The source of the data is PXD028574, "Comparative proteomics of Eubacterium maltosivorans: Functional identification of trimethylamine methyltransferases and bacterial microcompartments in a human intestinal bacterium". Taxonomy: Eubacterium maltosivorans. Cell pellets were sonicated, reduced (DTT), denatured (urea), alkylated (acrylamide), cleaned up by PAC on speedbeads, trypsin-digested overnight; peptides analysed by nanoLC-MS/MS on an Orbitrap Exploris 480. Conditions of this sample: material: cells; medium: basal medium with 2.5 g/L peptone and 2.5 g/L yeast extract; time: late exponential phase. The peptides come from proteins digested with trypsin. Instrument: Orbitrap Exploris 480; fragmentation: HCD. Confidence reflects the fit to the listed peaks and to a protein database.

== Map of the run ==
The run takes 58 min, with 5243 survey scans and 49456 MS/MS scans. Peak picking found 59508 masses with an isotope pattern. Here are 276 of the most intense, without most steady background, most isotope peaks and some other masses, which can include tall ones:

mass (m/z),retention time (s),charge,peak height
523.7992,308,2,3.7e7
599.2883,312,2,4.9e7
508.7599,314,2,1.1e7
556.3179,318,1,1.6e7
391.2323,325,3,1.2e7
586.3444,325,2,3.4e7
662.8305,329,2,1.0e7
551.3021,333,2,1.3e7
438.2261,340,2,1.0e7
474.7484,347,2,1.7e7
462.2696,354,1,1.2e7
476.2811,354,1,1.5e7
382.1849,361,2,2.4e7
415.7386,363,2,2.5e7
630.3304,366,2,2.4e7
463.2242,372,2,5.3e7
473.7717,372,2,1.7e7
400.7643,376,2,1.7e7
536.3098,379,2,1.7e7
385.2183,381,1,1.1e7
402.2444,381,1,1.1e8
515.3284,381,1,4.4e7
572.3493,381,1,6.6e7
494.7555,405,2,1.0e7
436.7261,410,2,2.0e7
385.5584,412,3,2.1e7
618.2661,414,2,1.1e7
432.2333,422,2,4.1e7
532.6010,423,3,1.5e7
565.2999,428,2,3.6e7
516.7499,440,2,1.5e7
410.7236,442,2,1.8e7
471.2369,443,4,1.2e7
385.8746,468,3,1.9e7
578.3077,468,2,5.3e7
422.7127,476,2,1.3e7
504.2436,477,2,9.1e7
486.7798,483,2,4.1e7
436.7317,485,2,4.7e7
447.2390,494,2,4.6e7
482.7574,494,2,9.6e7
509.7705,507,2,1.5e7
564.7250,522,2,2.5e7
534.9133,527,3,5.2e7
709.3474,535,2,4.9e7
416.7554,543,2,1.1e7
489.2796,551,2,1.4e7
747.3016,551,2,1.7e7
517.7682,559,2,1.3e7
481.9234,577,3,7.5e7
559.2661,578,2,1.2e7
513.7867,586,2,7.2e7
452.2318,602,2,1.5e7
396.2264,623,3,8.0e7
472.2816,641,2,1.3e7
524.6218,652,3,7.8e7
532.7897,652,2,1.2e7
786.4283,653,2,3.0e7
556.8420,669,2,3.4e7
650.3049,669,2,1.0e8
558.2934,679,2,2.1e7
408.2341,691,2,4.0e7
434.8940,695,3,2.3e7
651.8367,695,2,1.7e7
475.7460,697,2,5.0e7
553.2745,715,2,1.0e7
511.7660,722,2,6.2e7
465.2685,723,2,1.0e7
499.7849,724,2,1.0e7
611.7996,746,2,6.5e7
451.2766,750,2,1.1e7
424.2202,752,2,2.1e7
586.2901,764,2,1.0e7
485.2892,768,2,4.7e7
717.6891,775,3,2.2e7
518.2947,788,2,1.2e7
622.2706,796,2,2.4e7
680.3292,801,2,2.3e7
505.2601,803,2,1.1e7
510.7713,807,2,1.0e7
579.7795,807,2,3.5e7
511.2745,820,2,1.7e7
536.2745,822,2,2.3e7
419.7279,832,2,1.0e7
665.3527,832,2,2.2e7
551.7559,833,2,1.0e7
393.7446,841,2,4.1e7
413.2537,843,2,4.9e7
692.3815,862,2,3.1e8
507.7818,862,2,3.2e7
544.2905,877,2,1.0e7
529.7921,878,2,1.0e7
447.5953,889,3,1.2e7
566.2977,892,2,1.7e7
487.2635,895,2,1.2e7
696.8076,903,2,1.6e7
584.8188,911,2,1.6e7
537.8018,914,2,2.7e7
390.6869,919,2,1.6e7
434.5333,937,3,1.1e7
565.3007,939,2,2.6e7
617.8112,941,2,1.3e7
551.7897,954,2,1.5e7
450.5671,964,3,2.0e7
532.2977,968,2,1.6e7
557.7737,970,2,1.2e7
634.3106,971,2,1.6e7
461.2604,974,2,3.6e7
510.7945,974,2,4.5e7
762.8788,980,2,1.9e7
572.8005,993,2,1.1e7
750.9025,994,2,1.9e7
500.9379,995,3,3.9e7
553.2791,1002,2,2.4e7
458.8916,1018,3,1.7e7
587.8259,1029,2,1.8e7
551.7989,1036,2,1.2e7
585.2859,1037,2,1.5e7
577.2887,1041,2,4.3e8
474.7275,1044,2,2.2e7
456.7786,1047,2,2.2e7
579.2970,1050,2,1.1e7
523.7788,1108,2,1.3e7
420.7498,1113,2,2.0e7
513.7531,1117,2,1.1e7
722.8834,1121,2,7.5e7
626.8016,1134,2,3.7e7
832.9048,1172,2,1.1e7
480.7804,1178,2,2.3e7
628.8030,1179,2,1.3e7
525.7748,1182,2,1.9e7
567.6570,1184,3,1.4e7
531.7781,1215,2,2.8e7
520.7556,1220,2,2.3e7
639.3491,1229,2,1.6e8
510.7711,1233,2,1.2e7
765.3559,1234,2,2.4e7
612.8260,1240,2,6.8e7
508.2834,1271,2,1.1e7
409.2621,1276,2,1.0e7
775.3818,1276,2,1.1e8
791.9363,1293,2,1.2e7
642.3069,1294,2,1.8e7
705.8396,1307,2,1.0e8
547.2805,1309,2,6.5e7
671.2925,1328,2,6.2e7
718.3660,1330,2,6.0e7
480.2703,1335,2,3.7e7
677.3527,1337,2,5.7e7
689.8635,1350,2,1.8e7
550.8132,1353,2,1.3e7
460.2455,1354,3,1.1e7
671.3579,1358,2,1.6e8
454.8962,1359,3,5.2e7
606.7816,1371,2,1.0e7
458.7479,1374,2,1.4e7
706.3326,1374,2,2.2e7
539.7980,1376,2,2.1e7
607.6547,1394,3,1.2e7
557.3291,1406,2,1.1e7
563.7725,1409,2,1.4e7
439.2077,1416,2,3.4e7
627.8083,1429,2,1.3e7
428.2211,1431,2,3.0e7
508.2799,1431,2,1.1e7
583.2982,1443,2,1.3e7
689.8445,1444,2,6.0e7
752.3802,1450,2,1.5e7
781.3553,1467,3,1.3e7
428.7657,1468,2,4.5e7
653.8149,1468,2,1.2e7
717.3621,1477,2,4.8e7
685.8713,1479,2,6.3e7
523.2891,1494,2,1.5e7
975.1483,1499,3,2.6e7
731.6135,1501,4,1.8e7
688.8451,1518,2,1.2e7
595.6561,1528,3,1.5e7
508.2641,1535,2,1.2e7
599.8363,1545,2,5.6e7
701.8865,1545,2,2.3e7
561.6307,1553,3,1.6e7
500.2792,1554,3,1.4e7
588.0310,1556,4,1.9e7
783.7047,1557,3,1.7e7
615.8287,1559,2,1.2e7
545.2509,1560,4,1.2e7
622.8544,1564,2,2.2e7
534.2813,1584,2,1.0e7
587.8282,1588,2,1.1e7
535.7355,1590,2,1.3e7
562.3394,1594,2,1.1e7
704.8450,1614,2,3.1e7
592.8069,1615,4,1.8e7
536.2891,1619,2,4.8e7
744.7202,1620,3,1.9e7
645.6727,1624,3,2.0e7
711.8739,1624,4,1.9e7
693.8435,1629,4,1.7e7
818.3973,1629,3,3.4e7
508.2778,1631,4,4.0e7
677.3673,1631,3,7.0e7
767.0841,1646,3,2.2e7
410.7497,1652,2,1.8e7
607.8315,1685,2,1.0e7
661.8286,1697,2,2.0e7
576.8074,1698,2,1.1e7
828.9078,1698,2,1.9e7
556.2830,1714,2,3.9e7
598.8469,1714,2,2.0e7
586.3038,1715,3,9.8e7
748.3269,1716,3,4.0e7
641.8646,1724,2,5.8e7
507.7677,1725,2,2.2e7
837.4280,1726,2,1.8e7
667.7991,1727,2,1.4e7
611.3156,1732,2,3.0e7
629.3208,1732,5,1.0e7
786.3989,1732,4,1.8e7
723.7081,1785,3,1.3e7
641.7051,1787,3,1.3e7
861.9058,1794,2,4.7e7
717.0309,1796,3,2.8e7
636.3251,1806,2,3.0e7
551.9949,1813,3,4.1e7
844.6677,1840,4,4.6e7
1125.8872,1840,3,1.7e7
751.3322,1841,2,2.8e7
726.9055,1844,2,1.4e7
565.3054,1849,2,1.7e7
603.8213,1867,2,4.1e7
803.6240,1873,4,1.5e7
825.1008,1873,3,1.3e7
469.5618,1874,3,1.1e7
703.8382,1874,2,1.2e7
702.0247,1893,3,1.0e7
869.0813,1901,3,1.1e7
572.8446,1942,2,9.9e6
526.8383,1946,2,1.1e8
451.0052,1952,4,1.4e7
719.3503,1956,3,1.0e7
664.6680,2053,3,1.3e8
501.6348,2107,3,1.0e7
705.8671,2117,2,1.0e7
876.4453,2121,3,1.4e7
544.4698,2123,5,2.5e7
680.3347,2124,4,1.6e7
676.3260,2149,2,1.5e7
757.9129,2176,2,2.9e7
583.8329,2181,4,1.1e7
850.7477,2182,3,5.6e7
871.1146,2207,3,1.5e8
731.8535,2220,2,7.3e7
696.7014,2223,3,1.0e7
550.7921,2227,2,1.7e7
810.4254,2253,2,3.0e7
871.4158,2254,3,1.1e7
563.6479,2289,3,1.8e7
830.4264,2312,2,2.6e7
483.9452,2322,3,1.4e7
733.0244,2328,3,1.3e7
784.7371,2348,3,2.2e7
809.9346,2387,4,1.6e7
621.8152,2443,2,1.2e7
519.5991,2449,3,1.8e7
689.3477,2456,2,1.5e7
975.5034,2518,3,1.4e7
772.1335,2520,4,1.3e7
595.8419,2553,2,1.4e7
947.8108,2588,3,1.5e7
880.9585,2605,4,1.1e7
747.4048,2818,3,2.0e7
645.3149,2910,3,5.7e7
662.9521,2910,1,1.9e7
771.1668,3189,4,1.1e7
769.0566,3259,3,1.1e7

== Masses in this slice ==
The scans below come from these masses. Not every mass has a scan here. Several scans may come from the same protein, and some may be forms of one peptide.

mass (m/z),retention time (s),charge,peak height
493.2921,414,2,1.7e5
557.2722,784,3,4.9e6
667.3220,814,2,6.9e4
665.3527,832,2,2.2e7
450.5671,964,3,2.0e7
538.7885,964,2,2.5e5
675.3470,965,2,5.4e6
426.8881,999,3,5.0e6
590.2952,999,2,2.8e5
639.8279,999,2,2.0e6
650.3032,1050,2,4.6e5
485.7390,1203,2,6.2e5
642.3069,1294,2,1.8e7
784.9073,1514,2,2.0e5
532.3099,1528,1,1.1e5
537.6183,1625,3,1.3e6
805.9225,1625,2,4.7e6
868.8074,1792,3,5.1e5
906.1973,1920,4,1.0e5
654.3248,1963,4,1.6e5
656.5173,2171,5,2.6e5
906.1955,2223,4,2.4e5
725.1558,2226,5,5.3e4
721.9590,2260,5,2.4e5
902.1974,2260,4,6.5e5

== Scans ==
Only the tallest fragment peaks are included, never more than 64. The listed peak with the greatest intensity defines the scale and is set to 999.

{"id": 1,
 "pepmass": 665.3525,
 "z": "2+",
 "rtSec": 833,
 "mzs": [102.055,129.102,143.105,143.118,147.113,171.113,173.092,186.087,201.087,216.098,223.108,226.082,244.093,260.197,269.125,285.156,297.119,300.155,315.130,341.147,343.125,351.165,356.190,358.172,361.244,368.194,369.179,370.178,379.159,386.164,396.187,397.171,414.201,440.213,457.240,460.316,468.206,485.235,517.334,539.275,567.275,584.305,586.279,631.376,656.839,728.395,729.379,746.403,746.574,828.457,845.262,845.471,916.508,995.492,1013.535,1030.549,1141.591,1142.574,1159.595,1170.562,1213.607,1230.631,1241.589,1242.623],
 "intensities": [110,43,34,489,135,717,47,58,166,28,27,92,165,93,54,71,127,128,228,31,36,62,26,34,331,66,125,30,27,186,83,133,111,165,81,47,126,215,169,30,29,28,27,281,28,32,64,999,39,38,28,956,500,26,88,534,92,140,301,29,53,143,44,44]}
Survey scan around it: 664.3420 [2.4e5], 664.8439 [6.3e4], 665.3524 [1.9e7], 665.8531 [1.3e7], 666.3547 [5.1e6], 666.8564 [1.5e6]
Explained peaks:
147.113  y(1) +K
260.197  y(2) +L
361.244  y(3) +T
460.316  y(4) +V
517.334  y(5) +G
631.376  y(6) +N
746.403  y(7) +D
845.471  y(8) +V
916.508  y(9) +A
1030.549  y(10) +N
1159.595  y(11) +E
1230.631  y(12) +A
171.113  b(2) +VA
300.155  b(3) +E
414.201  b(4) +N
485.235  b(5) +A
584.305  b(6) +V
129.102  y(1)-H2O
728.395  y(7)-H2O
729.379  y(7)-NH3
1141.591  y(11)-H2O
1142.574  y(11)-NH3
1213.607  y(12)-NH3
396.187  b(4)-H2O
397.171  b(4)-NH3
468.206  b(5)-NH3
567.275  b(6)-NH3
143.118  a(2)
457.240  a(5)
656.839  p-NH3++
173.092  internal AE-CO
186.087  internal NA
201.087  internal AE
216.098  internal EN-CO
226.082  internal EN-H2O
244.093  internal EN
285.156  internal NAV
297.119  internal AEN-H2O
315.130  internal AEN
386.164  internal AENA
102.055  imm. E
What it could be:
1) VAENAVDNGVTLK (prob. 99%)

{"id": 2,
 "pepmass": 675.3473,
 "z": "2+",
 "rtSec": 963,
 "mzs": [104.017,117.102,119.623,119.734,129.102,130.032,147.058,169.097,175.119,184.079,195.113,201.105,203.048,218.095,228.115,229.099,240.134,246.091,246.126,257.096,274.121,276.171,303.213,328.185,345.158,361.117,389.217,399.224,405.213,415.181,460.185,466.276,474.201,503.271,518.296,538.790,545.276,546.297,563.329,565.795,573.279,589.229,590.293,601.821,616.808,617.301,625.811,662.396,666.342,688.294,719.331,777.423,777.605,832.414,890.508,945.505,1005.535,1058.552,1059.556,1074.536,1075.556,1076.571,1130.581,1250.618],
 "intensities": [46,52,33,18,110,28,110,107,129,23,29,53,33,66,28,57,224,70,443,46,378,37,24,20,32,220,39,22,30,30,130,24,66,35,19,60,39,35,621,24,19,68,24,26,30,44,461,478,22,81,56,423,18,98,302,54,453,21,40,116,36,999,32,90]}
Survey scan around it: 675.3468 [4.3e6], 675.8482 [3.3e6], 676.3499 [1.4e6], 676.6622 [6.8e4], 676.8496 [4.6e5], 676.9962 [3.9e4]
Explained peaks:
175.119  y(1) +R
303.213  y(2) +K
466.276  y(3) +Y
563.329  y(4) +P
662.396  y(5) +V
777.423  y(6) +D
389.217  y(6)++
890.508  y(7) +L
1005.535  y(8) +D
503.271  y(8)++
1076.571  y(9) +A
538.790  y(9)++
1250.618  y(10) +C(pam)
625.811  y(10)++
274.121  b(2) +VC(pam)
345.158  b(3) +A
460.185  b(4) +D
688.294  b(6) +LD
546.297  y(4)-NH3
1058.552  y(9)-H2O
616.808  y(10)-H2O++
617.301  y(10)-NH3++
246.126  a(2)
666.342  p-H2O++
218.095  internal C(pam)A-CO
246.091  internal C(pam)A
328.185  internal LDV
361.117  internal C(pam)AD
415.181  internal ADLD
474.201  internal C(pam)ADL
What it could be:
1) VC(pam)ADLDVPYKR (prob. 90%)

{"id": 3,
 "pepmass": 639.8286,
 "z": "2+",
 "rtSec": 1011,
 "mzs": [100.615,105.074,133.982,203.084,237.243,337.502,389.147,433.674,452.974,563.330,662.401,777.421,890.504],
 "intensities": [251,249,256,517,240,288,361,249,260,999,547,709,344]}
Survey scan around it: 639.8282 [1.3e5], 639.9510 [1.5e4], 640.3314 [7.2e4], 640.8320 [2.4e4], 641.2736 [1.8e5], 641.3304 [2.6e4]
Relative to scan 2, this peptide measures about 71.04 Da lighter. The peaks in common include that scan's y(4), y(5), y(6) and y(7). Shifted by that mass: that scan's b(2) to 203.084, b(4) to 389.147.
Explained peaks:
563.330  y(4)
662.401  y(5) +V
777.421  y(6) +D
890.504  y(7) +L
203.084  b(2) +VC
389.147  b(4) +AD
What it could be:
1) VCADLDVPYKR (prob. 99%)

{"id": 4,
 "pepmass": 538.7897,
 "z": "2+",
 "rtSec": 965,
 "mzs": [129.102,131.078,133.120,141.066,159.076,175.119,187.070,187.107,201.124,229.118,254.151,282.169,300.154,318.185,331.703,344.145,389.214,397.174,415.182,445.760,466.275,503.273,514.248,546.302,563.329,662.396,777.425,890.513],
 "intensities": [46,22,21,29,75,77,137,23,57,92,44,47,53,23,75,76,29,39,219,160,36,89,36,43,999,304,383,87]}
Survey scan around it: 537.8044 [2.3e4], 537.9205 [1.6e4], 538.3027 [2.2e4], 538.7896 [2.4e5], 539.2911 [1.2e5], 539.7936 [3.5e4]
Compared with scan 3, this peptide measures about 202.08 Da lighter. Recurring here: that scan's y(4), y(5), y(6) and y(7). Shifted by that mass: scan 3's b(4) to 187.070 (b(2) here).
Explained peaks:
175.119  y(1) +R
466.275  y(3) +YK
563.329  y(4) +P
282.169  y(4)++
662.396  y(5) +V
331.703  y(5)++
777.425  y(6) +D
389.214  y(6)++
890.513  y(7) +L
445.760  y(7)++
503.273  y(8)++ +D
187.070  b(2) +AD
300.154  b(3) +L
415.182  b(4) +D
514.248  b(5) +V
546.302  y(4)-NH3
397.174  b(4)-H2O
159.076  a(2)
201.124  internal DL-CO
229.118  internal DL
344.145  internal DLD
What it could be:
1) ADLDVPYKR (prob. 99%)

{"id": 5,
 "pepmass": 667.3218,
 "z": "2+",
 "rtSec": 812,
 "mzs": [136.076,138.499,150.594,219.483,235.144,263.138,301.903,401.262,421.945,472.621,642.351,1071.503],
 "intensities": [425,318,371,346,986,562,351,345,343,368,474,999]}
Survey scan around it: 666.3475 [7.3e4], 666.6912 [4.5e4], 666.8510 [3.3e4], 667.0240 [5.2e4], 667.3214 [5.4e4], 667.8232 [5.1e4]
Explained peaks:
642.351  y(6)
1071.503  y(10)
263.138  b(2) +YV
235.144  a(2)
136.076  imm. Y
What it could be:
1) YVADENPDAAIR (prob. 60%)

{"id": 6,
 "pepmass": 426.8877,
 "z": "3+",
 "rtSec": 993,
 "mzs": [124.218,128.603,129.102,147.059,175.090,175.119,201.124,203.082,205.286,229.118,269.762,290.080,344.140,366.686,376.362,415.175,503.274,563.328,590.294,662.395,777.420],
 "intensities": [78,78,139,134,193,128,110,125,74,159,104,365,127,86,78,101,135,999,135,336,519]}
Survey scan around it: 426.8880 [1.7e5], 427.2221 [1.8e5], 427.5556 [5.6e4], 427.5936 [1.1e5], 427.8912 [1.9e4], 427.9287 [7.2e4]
The same neutral mass as scan 3, in a different charge state and at about the same time. Recurring here: that scan's b(2), y(4), y(5) and y(6).
Explained peaks:
175.119  y(1) +R
563.328  y(4) +PYK
662.395  y(5) +V
777.420  y(6) +D
503.274  y(8)++ +DL
590.294  y(10)++ +CA
203.082  b(2) +VC
175.090  a(2)
201.124  internal DL-CO
229.118  internal DL
290.080  internal CAD
What it could be:
1) VCADLDVPYKR (prob. 99%)

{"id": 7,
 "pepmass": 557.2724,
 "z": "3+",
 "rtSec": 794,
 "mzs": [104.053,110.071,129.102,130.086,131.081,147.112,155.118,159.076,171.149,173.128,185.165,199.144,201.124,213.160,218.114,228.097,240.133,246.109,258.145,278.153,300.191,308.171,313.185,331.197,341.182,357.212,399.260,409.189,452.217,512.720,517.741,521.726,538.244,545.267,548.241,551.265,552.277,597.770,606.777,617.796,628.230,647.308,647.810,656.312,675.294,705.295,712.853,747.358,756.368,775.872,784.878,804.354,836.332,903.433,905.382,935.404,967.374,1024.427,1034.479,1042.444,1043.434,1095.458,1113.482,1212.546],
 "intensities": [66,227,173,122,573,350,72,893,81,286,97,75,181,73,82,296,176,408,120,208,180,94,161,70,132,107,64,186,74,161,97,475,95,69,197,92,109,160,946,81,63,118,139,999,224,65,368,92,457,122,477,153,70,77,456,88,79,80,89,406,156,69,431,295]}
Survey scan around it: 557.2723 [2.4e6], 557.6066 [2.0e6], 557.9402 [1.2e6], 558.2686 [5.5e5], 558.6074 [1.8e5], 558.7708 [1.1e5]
Explained peaks:
147.112  y(1) +K
278.153  y(2) +M
409.189  y(3) +M
675.294  y(5) +HE
905.382  y(7) +TE
1042.444  y(8) +H
521.726  y(8)++
1113.482  y(9) +A
1212.546  y(10) +V
606.777  y(10)++
656.312  y(11)++ +V
712.853  y(12)++ +L
756.368  y(13)++ +S
784.878  y(14)++ +G
159.076  b(2) +TG
246.109  b(3) +S
129.102  y(1)-H2O
130.086  y(1)-NH3
1024.427  y(8)-H2O
512.720  y(8)-H2O++
548.241  y(9)-H2O++
597.770  y(10)-H2O++
647.308  y(11)-H2O++
747.358  y(13)-H2O++
775.872  y(14)-H2O++
228.097  b(3)-H2O
341.182  b(4)-H2O
131.081  a(2)
218.114  a(3)
551.265  p-H2O+++
171.149  internal VV-CO
173.128  internal SL-CO
185.165  internal LV-CO
199.144  internal VV
201.124  internal SL
213.160  internal LV
240.133  internal GSL-H2O
258.145  internal GSL
300.191  internal SLV
308.171  internal VAH
357.212  internal GSLV
399.260  internal SLVV
104.053  imm. M
110.071  imm. H
647.810  y(11)-H2O++ iso1
What it could be:
1) TGSLVVAHTEHEMMK (prob. 99%)

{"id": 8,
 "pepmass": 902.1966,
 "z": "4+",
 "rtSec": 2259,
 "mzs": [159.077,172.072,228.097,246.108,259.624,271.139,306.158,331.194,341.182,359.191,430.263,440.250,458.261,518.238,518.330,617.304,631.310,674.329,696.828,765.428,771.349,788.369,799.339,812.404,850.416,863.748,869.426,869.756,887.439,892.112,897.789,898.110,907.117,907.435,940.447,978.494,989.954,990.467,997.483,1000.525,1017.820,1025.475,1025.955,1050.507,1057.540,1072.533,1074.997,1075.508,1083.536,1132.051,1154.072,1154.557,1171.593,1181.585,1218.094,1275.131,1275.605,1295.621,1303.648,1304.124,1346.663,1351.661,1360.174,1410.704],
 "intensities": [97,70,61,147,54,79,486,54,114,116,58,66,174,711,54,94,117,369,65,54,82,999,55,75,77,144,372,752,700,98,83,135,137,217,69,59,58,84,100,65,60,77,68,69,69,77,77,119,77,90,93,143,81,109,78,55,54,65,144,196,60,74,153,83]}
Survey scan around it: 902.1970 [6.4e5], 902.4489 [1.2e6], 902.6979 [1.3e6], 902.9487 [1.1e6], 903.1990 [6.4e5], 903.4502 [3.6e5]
Explained peaks:
306.158  y(2) +MR
518.238  y(4) +PD
259.624  y(4)++
617.304  y(5) +V
674.329  y(6) +G
788.369  y(7) +N
887.439  y(8) +V
1000.525  y(9) +L
1057.540  y(10) +G
1171.593  y(11) +N
159.077  b(2) +TG
246.108  b(3) +S
359.191  b(4) +L
458.261  b(5) +V
765.428  b(8) +VAH
631.310  b(12)++
696.828  b(13)++ +M
1072.533  b(19)++
1154.072  b(20)++ +Y
1218.094  b(21)++ +Q
812.404  b(21)+++
1275.131  b(22)++ +N
850.416  b(22)+++
1303.648  b(23)++ +G
869.426  b(23)+++
1360.174  b(24)++ +L
907.117  b(24)+++
771.349  y(7)-NH3
1154.557  y(11)-NH3
228.097  b(3)-H2O
341.182  b(4)-H2O
440.250  b(5)-H2O
1351.661  b(24)-NH3++
430.263  a(5)
172.072  internal NG
271.139  internal VNG
869.756  b(23)+++ iso1
What it could be:
1) TGSLVVAHTEHEMMKLHELYQNGLVNGVPDMR (prob. 99%)

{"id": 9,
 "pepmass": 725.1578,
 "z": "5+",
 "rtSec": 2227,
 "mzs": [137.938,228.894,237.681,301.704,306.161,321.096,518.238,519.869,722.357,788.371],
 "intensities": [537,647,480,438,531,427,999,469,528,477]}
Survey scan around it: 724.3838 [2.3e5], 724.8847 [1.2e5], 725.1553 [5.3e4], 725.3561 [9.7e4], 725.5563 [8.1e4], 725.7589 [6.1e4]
Explained peaks:
306.161  y(2) +MR
518.238  y(4) +PD
788.371  y(7) +NGV
What it could be:
1) TGSLVVAHTEHEM(ox)MKLHELYQNGLVNGVPDMR (prob. 30%)
2) TGSLVVAHTEHEMM(ox)KLHELYQNGLVNGVPDMR (prob. 30%)
Too few site-determining ions to place the modification firmly.

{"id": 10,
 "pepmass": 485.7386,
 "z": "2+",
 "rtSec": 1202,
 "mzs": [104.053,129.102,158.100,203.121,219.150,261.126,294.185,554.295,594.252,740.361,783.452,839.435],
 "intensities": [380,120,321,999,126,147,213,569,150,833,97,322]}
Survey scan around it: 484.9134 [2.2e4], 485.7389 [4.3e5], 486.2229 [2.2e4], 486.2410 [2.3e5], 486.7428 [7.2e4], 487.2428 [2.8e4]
Explained peaks:
294.185  y(2) +FK
554.295  y(4) +PY
740.361  y(6) +GE
839.435  y(7) +V
129.102  y(1)-H2O
203.121  a(2)
261.126  internal PY
104.053  imm. M
What it could be:
1) MVGEPYFK (prob. 99%)

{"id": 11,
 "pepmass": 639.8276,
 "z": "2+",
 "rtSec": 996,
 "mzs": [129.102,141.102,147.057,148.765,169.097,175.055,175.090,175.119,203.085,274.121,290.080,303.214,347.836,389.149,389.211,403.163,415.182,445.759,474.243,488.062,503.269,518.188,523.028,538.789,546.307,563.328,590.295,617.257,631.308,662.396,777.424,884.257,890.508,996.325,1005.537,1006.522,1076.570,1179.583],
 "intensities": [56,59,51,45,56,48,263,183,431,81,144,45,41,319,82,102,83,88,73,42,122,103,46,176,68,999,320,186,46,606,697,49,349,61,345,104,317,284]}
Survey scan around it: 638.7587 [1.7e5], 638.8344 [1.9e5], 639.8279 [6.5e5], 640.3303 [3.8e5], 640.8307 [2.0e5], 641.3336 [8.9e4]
The same neutral mass as scan 6, in a different charge state and at about the same time. The peaks in common include that scan's b(2), y(1), y(4), y(5), y(6), y(8)++ and y(10)++.
Explained peaks:
175.119  y(1) +R
303.214  y(2) +K
563.328  y(4) +PY
662.396  y(5) +V
777.424  y(6) +D
389.211  y(6)++
890.508  y(7) +L
445.759  y(7)++
1005.537  y(8) +D
503.269  y(8)++
1076.570  y(9) +A
538.789  y(9)++
1179.583  y(10) +C
590.295  y(10)++
203.085  b(2) +VC
274.121  b(3) +A
389.149  b(4) +D
617.257  b(6) +LD
546.307  y(4)-NH3
175.090  a(2)
631.308  p-NH3++
147.057  internal CA-CO
175.055  internal CA
290.080  internal CAD
403.163  internal CADL
415.182  internal ADLD
What it could be:
1) VCADLDVPYKR (prob. 99%)

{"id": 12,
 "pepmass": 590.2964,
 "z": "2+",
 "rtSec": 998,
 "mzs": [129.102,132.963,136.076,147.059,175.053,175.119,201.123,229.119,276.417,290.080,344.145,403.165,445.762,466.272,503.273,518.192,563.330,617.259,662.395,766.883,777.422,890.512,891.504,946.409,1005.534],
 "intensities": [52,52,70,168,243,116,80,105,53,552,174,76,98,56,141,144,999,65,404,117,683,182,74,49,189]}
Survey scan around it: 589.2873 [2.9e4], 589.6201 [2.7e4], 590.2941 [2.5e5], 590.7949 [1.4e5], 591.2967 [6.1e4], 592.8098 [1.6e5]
Against scan 11, the neutral mass is about 99.06 Da lighter. The two peak together, so the shorter may have broken off the longer in the ion source. Shared peaks include scan 11's y(1), y(4), y(5), y(6), y(7), y(7)++, y(8) and y(8)++. Moved by the same mass: that scan's b(3) to 175.053 (b(2) here), b(4) to 290.080 (b(3) here), b(6) to 518.192 (b(5) here).
Explained peaks:
175.119  y(1) +R
466.272  y(3) +YK
563.330  y(4) +P
662.395  y(5) +V
777.422  y(6) +D
890.512  y(7) +L
445.762  y(7)++
1005.534  y(8) +D
503.273  y(8)++
175.053  b(2) +CA
290.080  b(3) +D
403.165  b(4) +L
518.192  b(5) +D
617.259  b(6) +V
147.059  a(2)
201.123  internal DL-CO
229.119  internal DL
344.145  internal DLD
136.076  imm. Y
What it could be:
1) CADLDVPYKR (prob. 99%)

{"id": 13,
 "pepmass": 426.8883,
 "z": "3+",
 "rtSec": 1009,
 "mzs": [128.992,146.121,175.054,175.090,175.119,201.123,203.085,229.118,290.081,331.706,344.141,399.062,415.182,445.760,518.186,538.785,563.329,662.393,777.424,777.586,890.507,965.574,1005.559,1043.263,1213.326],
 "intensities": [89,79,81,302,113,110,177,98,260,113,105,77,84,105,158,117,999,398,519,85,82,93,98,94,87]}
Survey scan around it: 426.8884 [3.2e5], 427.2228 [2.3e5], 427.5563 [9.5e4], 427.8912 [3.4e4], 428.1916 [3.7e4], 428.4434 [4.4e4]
The same neutral mass as scan 3, at another charge and at about the same time. The peaks in common include that scan's b(2), y(4), y(5), y(6) and y(7).
Explained peaks:
175.119  y(1) +R
563.329  y(4) +PYK
662.393  y(5) +V
331.706  y(5)++
777.424  y(6) +D
890.507  y(7) +L
445.760  y(7)++
538.785  y(9)++ +AD
203.085  b(2) +VC
175.090  a(2)
175.054  internal CA
201.123  internal DL-CO
229.118  internal DL
290.081  internal CAD
415.182  internal ADLD
What it could be:
1) VCADLDVPYKR (prob. 99%)

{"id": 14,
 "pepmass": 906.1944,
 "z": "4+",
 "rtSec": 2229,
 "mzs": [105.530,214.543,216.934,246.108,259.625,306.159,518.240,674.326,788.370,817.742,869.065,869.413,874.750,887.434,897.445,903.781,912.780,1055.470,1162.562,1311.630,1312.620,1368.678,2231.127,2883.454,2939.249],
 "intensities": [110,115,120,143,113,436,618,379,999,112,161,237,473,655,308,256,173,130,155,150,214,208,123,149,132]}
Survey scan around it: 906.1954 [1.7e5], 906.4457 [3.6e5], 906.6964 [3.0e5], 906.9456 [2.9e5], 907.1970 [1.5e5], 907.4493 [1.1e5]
Explained peaks:
306.159  y(2) +MR
518.240  y(4) +PD
259.625  y(4)++
674.326  y(6) +GV
788.370  y(7) +N
887.434  y(8) +V
246.108  b(3) +TGS
817.742  b(21)+++
1311.630  b(23)++ +NG
874.750  b(23)+++
869.413  y(8)-H2O
What it could be:
1) TGSLVVAHTEHEM(ox)MKLHELYQNGLVNGVPDMR (prob. 45%)
2) TGSLVVAHTEHEMM(ox)KLHELYQNGLVNGVPDMR (prob. 45%)
Too few site-determining ions to place the modification firmly.

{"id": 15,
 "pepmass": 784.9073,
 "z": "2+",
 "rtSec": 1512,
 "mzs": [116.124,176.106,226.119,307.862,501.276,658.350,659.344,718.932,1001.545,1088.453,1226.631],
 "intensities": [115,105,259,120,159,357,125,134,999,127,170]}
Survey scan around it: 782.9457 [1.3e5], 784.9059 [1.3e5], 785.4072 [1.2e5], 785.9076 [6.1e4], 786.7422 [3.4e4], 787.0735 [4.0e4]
Explained peaks:
658.350  y(6)
1001.545  y(9) +PFV
501.276  y(9)++
1226.631  y(11) +PQ
226.119  internal PQ
What it could be:
1) EVNPQPFVPADISR (prob. 60%)

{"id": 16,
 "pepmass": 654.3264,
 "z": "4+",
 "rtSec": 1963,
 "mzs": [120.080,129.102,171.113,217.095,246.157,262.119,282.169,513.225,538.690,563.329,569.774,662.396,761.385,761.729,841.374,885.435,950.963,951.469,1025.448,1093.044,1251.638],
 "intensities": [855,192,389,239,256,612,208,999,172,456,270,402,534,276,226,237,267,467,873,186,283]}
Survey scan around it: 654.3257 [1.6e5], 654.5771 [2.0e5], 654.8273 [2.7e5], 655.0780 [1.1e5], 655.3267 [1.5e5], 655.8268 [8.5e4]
Explained peaks:
563.329  y(4)
282.169  y(4)++
662.396  y(5) +V
885.435  y(14)++
950.963  y(15)++ +M
1093.044  y(18)++ +GNI
761.385  y(19)+++ +P
262.119  b(2) +FN
120.080  imm. F
951.469  y(15)++ iso1
What it could be:
1) FNAPGNIMYEKVC(pam)ADLDVPYKR (prob. 35%)

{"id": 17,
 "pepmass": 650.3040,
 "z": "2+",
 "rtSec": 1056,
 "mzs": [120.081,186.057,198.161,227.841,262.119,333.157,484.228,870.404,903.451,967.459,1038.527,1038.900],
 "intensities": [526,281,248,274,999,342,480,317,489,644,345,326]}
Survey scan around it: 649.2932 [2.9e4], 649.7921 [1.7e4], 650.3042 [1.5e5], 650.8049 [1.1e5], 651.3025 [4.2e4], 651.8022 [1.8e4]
Explained peaks:
870.404  y(7)
967.459  y(8) +P
484.228  y(8)++
262.119  b(2) +FN
333.157  b(3) +A
120.081  imm. F
What it could be:
1) FNAPGNIM(ox)YEK (prob. 90%)

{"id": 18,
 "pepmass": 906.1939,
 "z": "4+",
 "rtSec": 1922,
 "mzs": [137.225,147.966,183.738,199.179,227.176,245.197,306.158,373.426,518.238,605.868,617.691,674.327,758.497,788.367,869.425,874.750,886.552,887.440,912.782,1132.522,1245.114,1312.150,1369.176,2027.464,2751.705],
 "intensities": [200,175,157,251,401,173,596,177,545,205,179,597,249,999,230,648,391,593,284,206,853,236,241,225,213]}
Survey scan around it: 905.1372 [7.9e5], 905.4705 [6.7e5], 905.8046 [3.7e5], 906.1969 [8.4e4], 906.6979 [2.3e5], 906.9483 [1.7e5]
Explained peaks:
306.158  y(2) +MR
518.238  y(4) +PD
674.327  y(6) +GV
788.367  y(7) +N
887.440  y(8) +V
874.750  b(23)+++
869.425  y(8)-H2O
What it could be:
1) TGSLVVAHTEHEM(ox)MKLHELYQNGLVNGVPDMR (prob. 30%)
2) TGSLVVAHTEHEMM(ox)KLHELYQNGLVNGVPDMR (prob. 30%)
Too few site-determining ions to place the modification firmly.

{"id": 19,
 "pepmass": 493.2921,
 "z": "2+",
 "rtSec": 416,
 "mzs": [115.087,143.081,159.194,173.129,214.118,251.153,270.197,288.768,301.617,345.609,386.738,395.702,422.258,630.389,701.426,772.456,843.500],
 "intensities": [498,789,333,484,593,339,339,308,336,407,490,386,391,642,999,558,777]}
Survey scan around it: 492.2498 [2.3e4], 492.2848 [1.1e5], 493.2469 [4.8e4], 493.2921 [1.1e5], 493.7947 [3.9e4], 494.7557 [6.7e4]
Explained peaks:
630.389  y(5)
701.426  y(6) +A
772.456  y(7) +A
386.738  y(7)++
843.500  y(8) +A
422.258  y(8)++
143.081  b(2) +AA
214.118  b(3) +A
115.087  a(2)
What it could be:
1) AAAAAVDKIR (prob. 90%)

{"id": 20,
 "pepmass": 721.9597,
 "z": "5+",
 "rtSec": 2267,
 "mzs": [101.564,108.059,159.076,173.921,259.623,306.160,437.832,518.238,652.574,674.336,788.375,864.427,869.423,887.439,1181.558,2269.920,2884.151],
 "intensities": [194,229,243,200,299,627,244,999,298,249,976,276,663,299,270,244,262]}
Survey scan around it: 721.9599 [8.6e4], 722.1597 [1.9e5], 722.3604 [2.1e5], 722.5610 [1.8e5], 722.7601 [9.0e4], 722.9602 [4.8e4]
The same neutral mass as scan 8, at another charge and at about the same time. Recurring here: scan 8's b(2), b(23)+++, y(2), y(4), y(4)++, y(6), y(7) and y(8).
Explained peaks:
306.160  y(2) +MR
518.238  y(4) +PD
259.623  y(4)++
674.336  y(6) +GV
788.375  y(7) +N
887.439  y(8) +V
159.076  b(2) +TG
869.423  b(23)+++
What it could be:
1) TGSLVVAHTEHEMMKLHELYQNGLVNGVPDMR (prob. 60%)

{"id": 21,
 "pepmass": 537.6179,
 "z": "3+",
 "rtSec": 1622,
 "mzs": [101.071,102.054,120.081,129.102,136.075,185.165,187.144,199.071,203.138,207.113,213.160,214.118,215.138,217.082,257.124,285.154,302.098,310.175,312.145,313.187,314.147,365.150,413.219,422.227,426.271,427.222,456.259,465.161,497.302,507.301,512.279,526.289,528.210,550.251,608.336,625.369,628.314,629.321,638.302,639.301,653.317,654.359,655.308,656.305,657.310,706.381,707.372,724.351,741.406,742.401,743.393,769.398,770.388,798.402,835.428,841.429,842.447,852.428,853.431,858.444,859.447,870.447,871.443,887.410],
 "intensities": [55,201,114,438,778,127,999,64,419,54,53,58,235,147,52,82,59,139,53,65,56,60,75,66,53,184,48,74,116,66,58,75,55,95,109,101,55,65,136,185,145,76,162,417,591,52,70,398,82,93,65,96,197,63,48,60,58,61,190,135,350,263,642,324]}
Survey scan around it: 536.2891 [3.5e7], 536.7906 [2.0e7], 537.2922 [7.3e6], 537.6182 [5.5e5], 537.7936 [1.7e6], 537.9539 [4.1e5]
Explained peaks:
310.175  y(2) +YK
653.317  y(5) +DDI
724.351  y(6) +A
887.410  y(7) +Y
213.160  b(2) +IV
426.271  b(4) +VN
497.302  b(5) +A
625.369  b(7) +AG
129.102  y(1)-H2O
608.336  b(7)-NH3
185.165  a(2)
257.124  internal NAA
285.154  internal VNA
302.098  internal ADD
313.187  internal VVN
314.147  internal NAAG
465.161  internal YADD
136.075  imm. Y
What it could be:
1) IVVNAAGVYADDIYK (prob. 99%)

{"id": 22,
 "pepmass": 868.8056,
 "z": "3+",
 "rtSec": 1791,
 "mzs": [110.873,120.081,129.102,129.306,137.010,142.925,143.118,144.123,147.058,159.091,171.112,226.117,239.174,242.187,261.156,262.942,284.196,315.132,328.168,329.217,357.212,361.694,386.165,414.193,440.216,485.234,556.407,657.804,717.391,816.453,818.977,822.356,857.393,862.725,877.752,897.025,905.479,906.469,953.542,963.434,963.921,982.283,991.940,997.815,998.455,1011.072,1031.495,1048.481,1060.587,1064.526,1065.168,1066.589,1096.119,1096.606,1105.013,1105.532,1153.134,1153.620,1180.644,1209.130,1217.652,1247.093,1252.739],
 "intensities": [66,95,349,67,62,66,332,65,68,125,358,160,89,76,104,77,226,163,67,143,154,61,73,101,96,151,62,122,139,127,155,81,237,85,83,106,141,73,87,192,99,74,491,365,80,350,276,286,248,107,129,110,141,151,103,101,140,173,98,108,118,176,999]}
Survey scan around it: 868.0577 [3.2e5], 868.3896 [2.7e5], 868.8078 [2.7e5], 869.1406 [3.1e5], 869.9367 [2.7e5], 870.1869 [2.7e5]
Against scan 1, the neutral mass is about 1274.70 Da heavier. Shared peaks include that scan's b(2), b(4) and b(5).
Explained peaks:
261.156  y(2) +NK
717.391  y(6)
816.453  y(7) +V
1066.589  y(9) +HL
1180.644  y(10) +N
953.542  y(17)++
1011.072  y(18)++ +D
1060.587  y(19)++ +V
1096.119  y(20)++ +A
1153.134  y(21)++ +N
1217.652  y(22)++ +E
171.112  b(2) +VA
414.193  b(4) +EN
485.234  b(5) +A
129.102  y(1)-H2O
1209.130  y(22)-NH3++
143.118  a(2)
315.132  internal AEN
386.165  internal AENA
144.123  a(2) iso1
What it could be:
1) VAENAVDNGVTLKLNHLVTNIQNK (prob. 90%)

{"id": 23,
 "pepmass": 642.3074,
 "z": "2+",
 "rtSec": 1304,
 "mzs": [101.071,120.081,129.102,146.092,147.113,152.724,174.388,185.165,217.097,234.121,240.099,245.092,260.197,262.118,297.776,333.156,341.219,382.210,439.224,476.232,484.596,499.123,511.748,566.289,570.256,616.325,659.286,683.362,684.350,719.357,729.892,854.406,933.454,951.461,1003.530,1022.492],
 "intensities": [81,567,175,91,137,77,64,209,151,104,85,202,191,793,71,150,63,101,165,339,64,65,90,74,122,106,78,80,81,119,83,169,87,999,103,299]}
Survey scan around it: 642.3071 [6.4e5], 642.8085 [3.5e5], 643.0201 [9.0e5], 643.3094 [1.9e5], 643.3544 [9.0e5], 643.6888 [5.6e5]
Compared with scan 17, the neutral mass is about 15.99 Da lighter. Recurring here: that scan's b(2) and b(3). Moved by the same mass, divided by the ion's charge: scan 17's y(7) to 854.406, y(8) to 951.461, y(8)++ to 476.232.
Explained peaks:
147.113  y(1) +K
439.224  y(3) +YE
570.256  y(4) +M
854.406  y(7) +GNI
951.461  y(8) +P
476.232  y(8)++
1022.492  y(9) +A
511.748  y(9)++
262.118  b(2) +FN
333.156  b(3) +A
129.102  y(1)-H2O
933.454  y(8)-H2O
245.092  b(2)-NH3
234.121  a(2)
382.210  internal PGNI
120.081  imm. F
What it could be:
1) FNAPGNIMYEK (prob. 99%)

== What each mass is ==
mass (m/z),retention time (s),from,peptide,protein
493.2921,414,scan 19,AAAAAVDKIR,nadE
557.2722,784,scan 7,TGSLVVAHTEHEMMK,FAD/NAD(P)-binding oxidoreductase (A0A4P9C7A4)
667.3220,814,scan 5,YVADENPDAAIR (uncertain),"nadE, if the peptide is right"
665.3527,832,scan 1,VAENAVDNGVTLK,FAD/NAD(P)-binding oxidoreductase (A0A4P9C7A4)
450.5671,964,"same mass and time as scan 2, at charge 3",VC(pam)ADLDVPYKR,FAD/NAD(P)-binding oxidoreductase (A0A4P9C7A4)
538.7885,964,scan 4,ADLDVPYKR,FAD/NAD(P)-binding oxidoreductase (A0A4P9C7A4)
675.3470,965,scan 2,VC(pam)ADLDVPYKR,FAD/NAD(P)-binding oxidoreductase (A0A4P9C7A4)
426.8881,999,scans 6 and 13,VCADLDVPYKR,FAD/NAD(P)-binding oxidoreductase (A0A4P9C7A4)
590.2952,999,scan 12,CADLDVPYKR,FAD/NAD(P)-binding oxidoreductase (A0A4P9C7A4)
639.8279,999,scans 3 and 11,VCADLDVPYKR,FAD/NAD(P)-binding oxidoreductase (A0A4P9C7A4)
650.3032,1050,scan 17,FNAPGNIM(ox)YEK,FAD/NAD(P)-binding oxidoreductase (A0A4P9C7A4)
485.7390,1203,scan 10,MVGEPYFK,FAD/NAD(P)-binding oxidoreductase (A0A4P9C7A4)
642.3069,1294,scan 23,FNAPGNIMYEK,FAD/NAD(P)-binding oxidoreductase (A0A4P9C7A4)
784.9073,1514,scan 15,EVNPQPFVPADISR (uncertain),"nadE, if the peptide is right"
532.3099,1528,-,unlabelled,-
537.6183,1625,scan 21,IVVNAAGVYADDIYK,FAD/NAD(P)-binding oxidoreductase (A0A4P9C7A4)
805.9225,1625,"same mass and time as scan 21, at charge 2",IVVNAAGVYADDIYK,FAD/NAD(P)-binding oxidoreductase (A0A4P9C7A4)
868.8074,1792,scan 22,VAENAVDNGVTLKLNHLVTNIQNK,FAD/NAD(P)-binding oxidoreductase (A0A4P9C7A4)
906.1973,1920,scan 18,TGSLVVAHTEHEM(ox)MKLHELYQNGLVNGVPDMR (only a guess),"FAD/NAD(P)-binding oxidoreductase (A0A4P9C7A4), if the peptide is right"
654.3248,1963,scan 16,FNAPGNIMYEKVC(pam)ADLDVPYKR (only a guess),"FAD/NAD(P)-binding oxidoreductase (A0A4P9C7A4), if the peptide is right"
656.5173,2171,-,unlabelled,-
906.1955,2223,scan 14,TGSLVVAHTEHEM(ox)MKLHELYQNGLVNGVPDMR (site uncertain),FAD/NAD(P)-binding oxidoreductase (A0A4P9C7A4)
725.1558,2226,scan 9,TGSLVVAHTEHEM(ox)MKLHELYQNGLVNGVPDMR (only a guess),"FAD/NAD(P)-binding oxidoreductase (A0A4P9C7A4), if the peptide is right"
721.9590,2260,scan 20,TGSLVVAHTEHEMMKLHELYQNGLVNGVPDMR (uncertain),"FAD/NAD(P)-binding oxidoreductase (A0A4P9C7A4), if the peptide is right"
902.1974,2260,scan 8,TGSLVVAHTEHEMMKLHELYQNGLVNGVPDMR,FAD/NAD(P)-binding oxidoreductase (A0A4P9C7A4)

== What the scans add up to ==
- Scans 1, 2, 3, 4, 6, 7, 8, 10, 11, 12, 13, 14, 17, 21, 22 and 23: 10 peptides of FAD/NAD(P)-binding oxidoreductase (CPZ25_007855, A0A4P9C7A4). These scans cover residues 63-116, 155-178 and 195-217 of its 495 residues. Scans 9, 16, 18 and 20 may belong here too.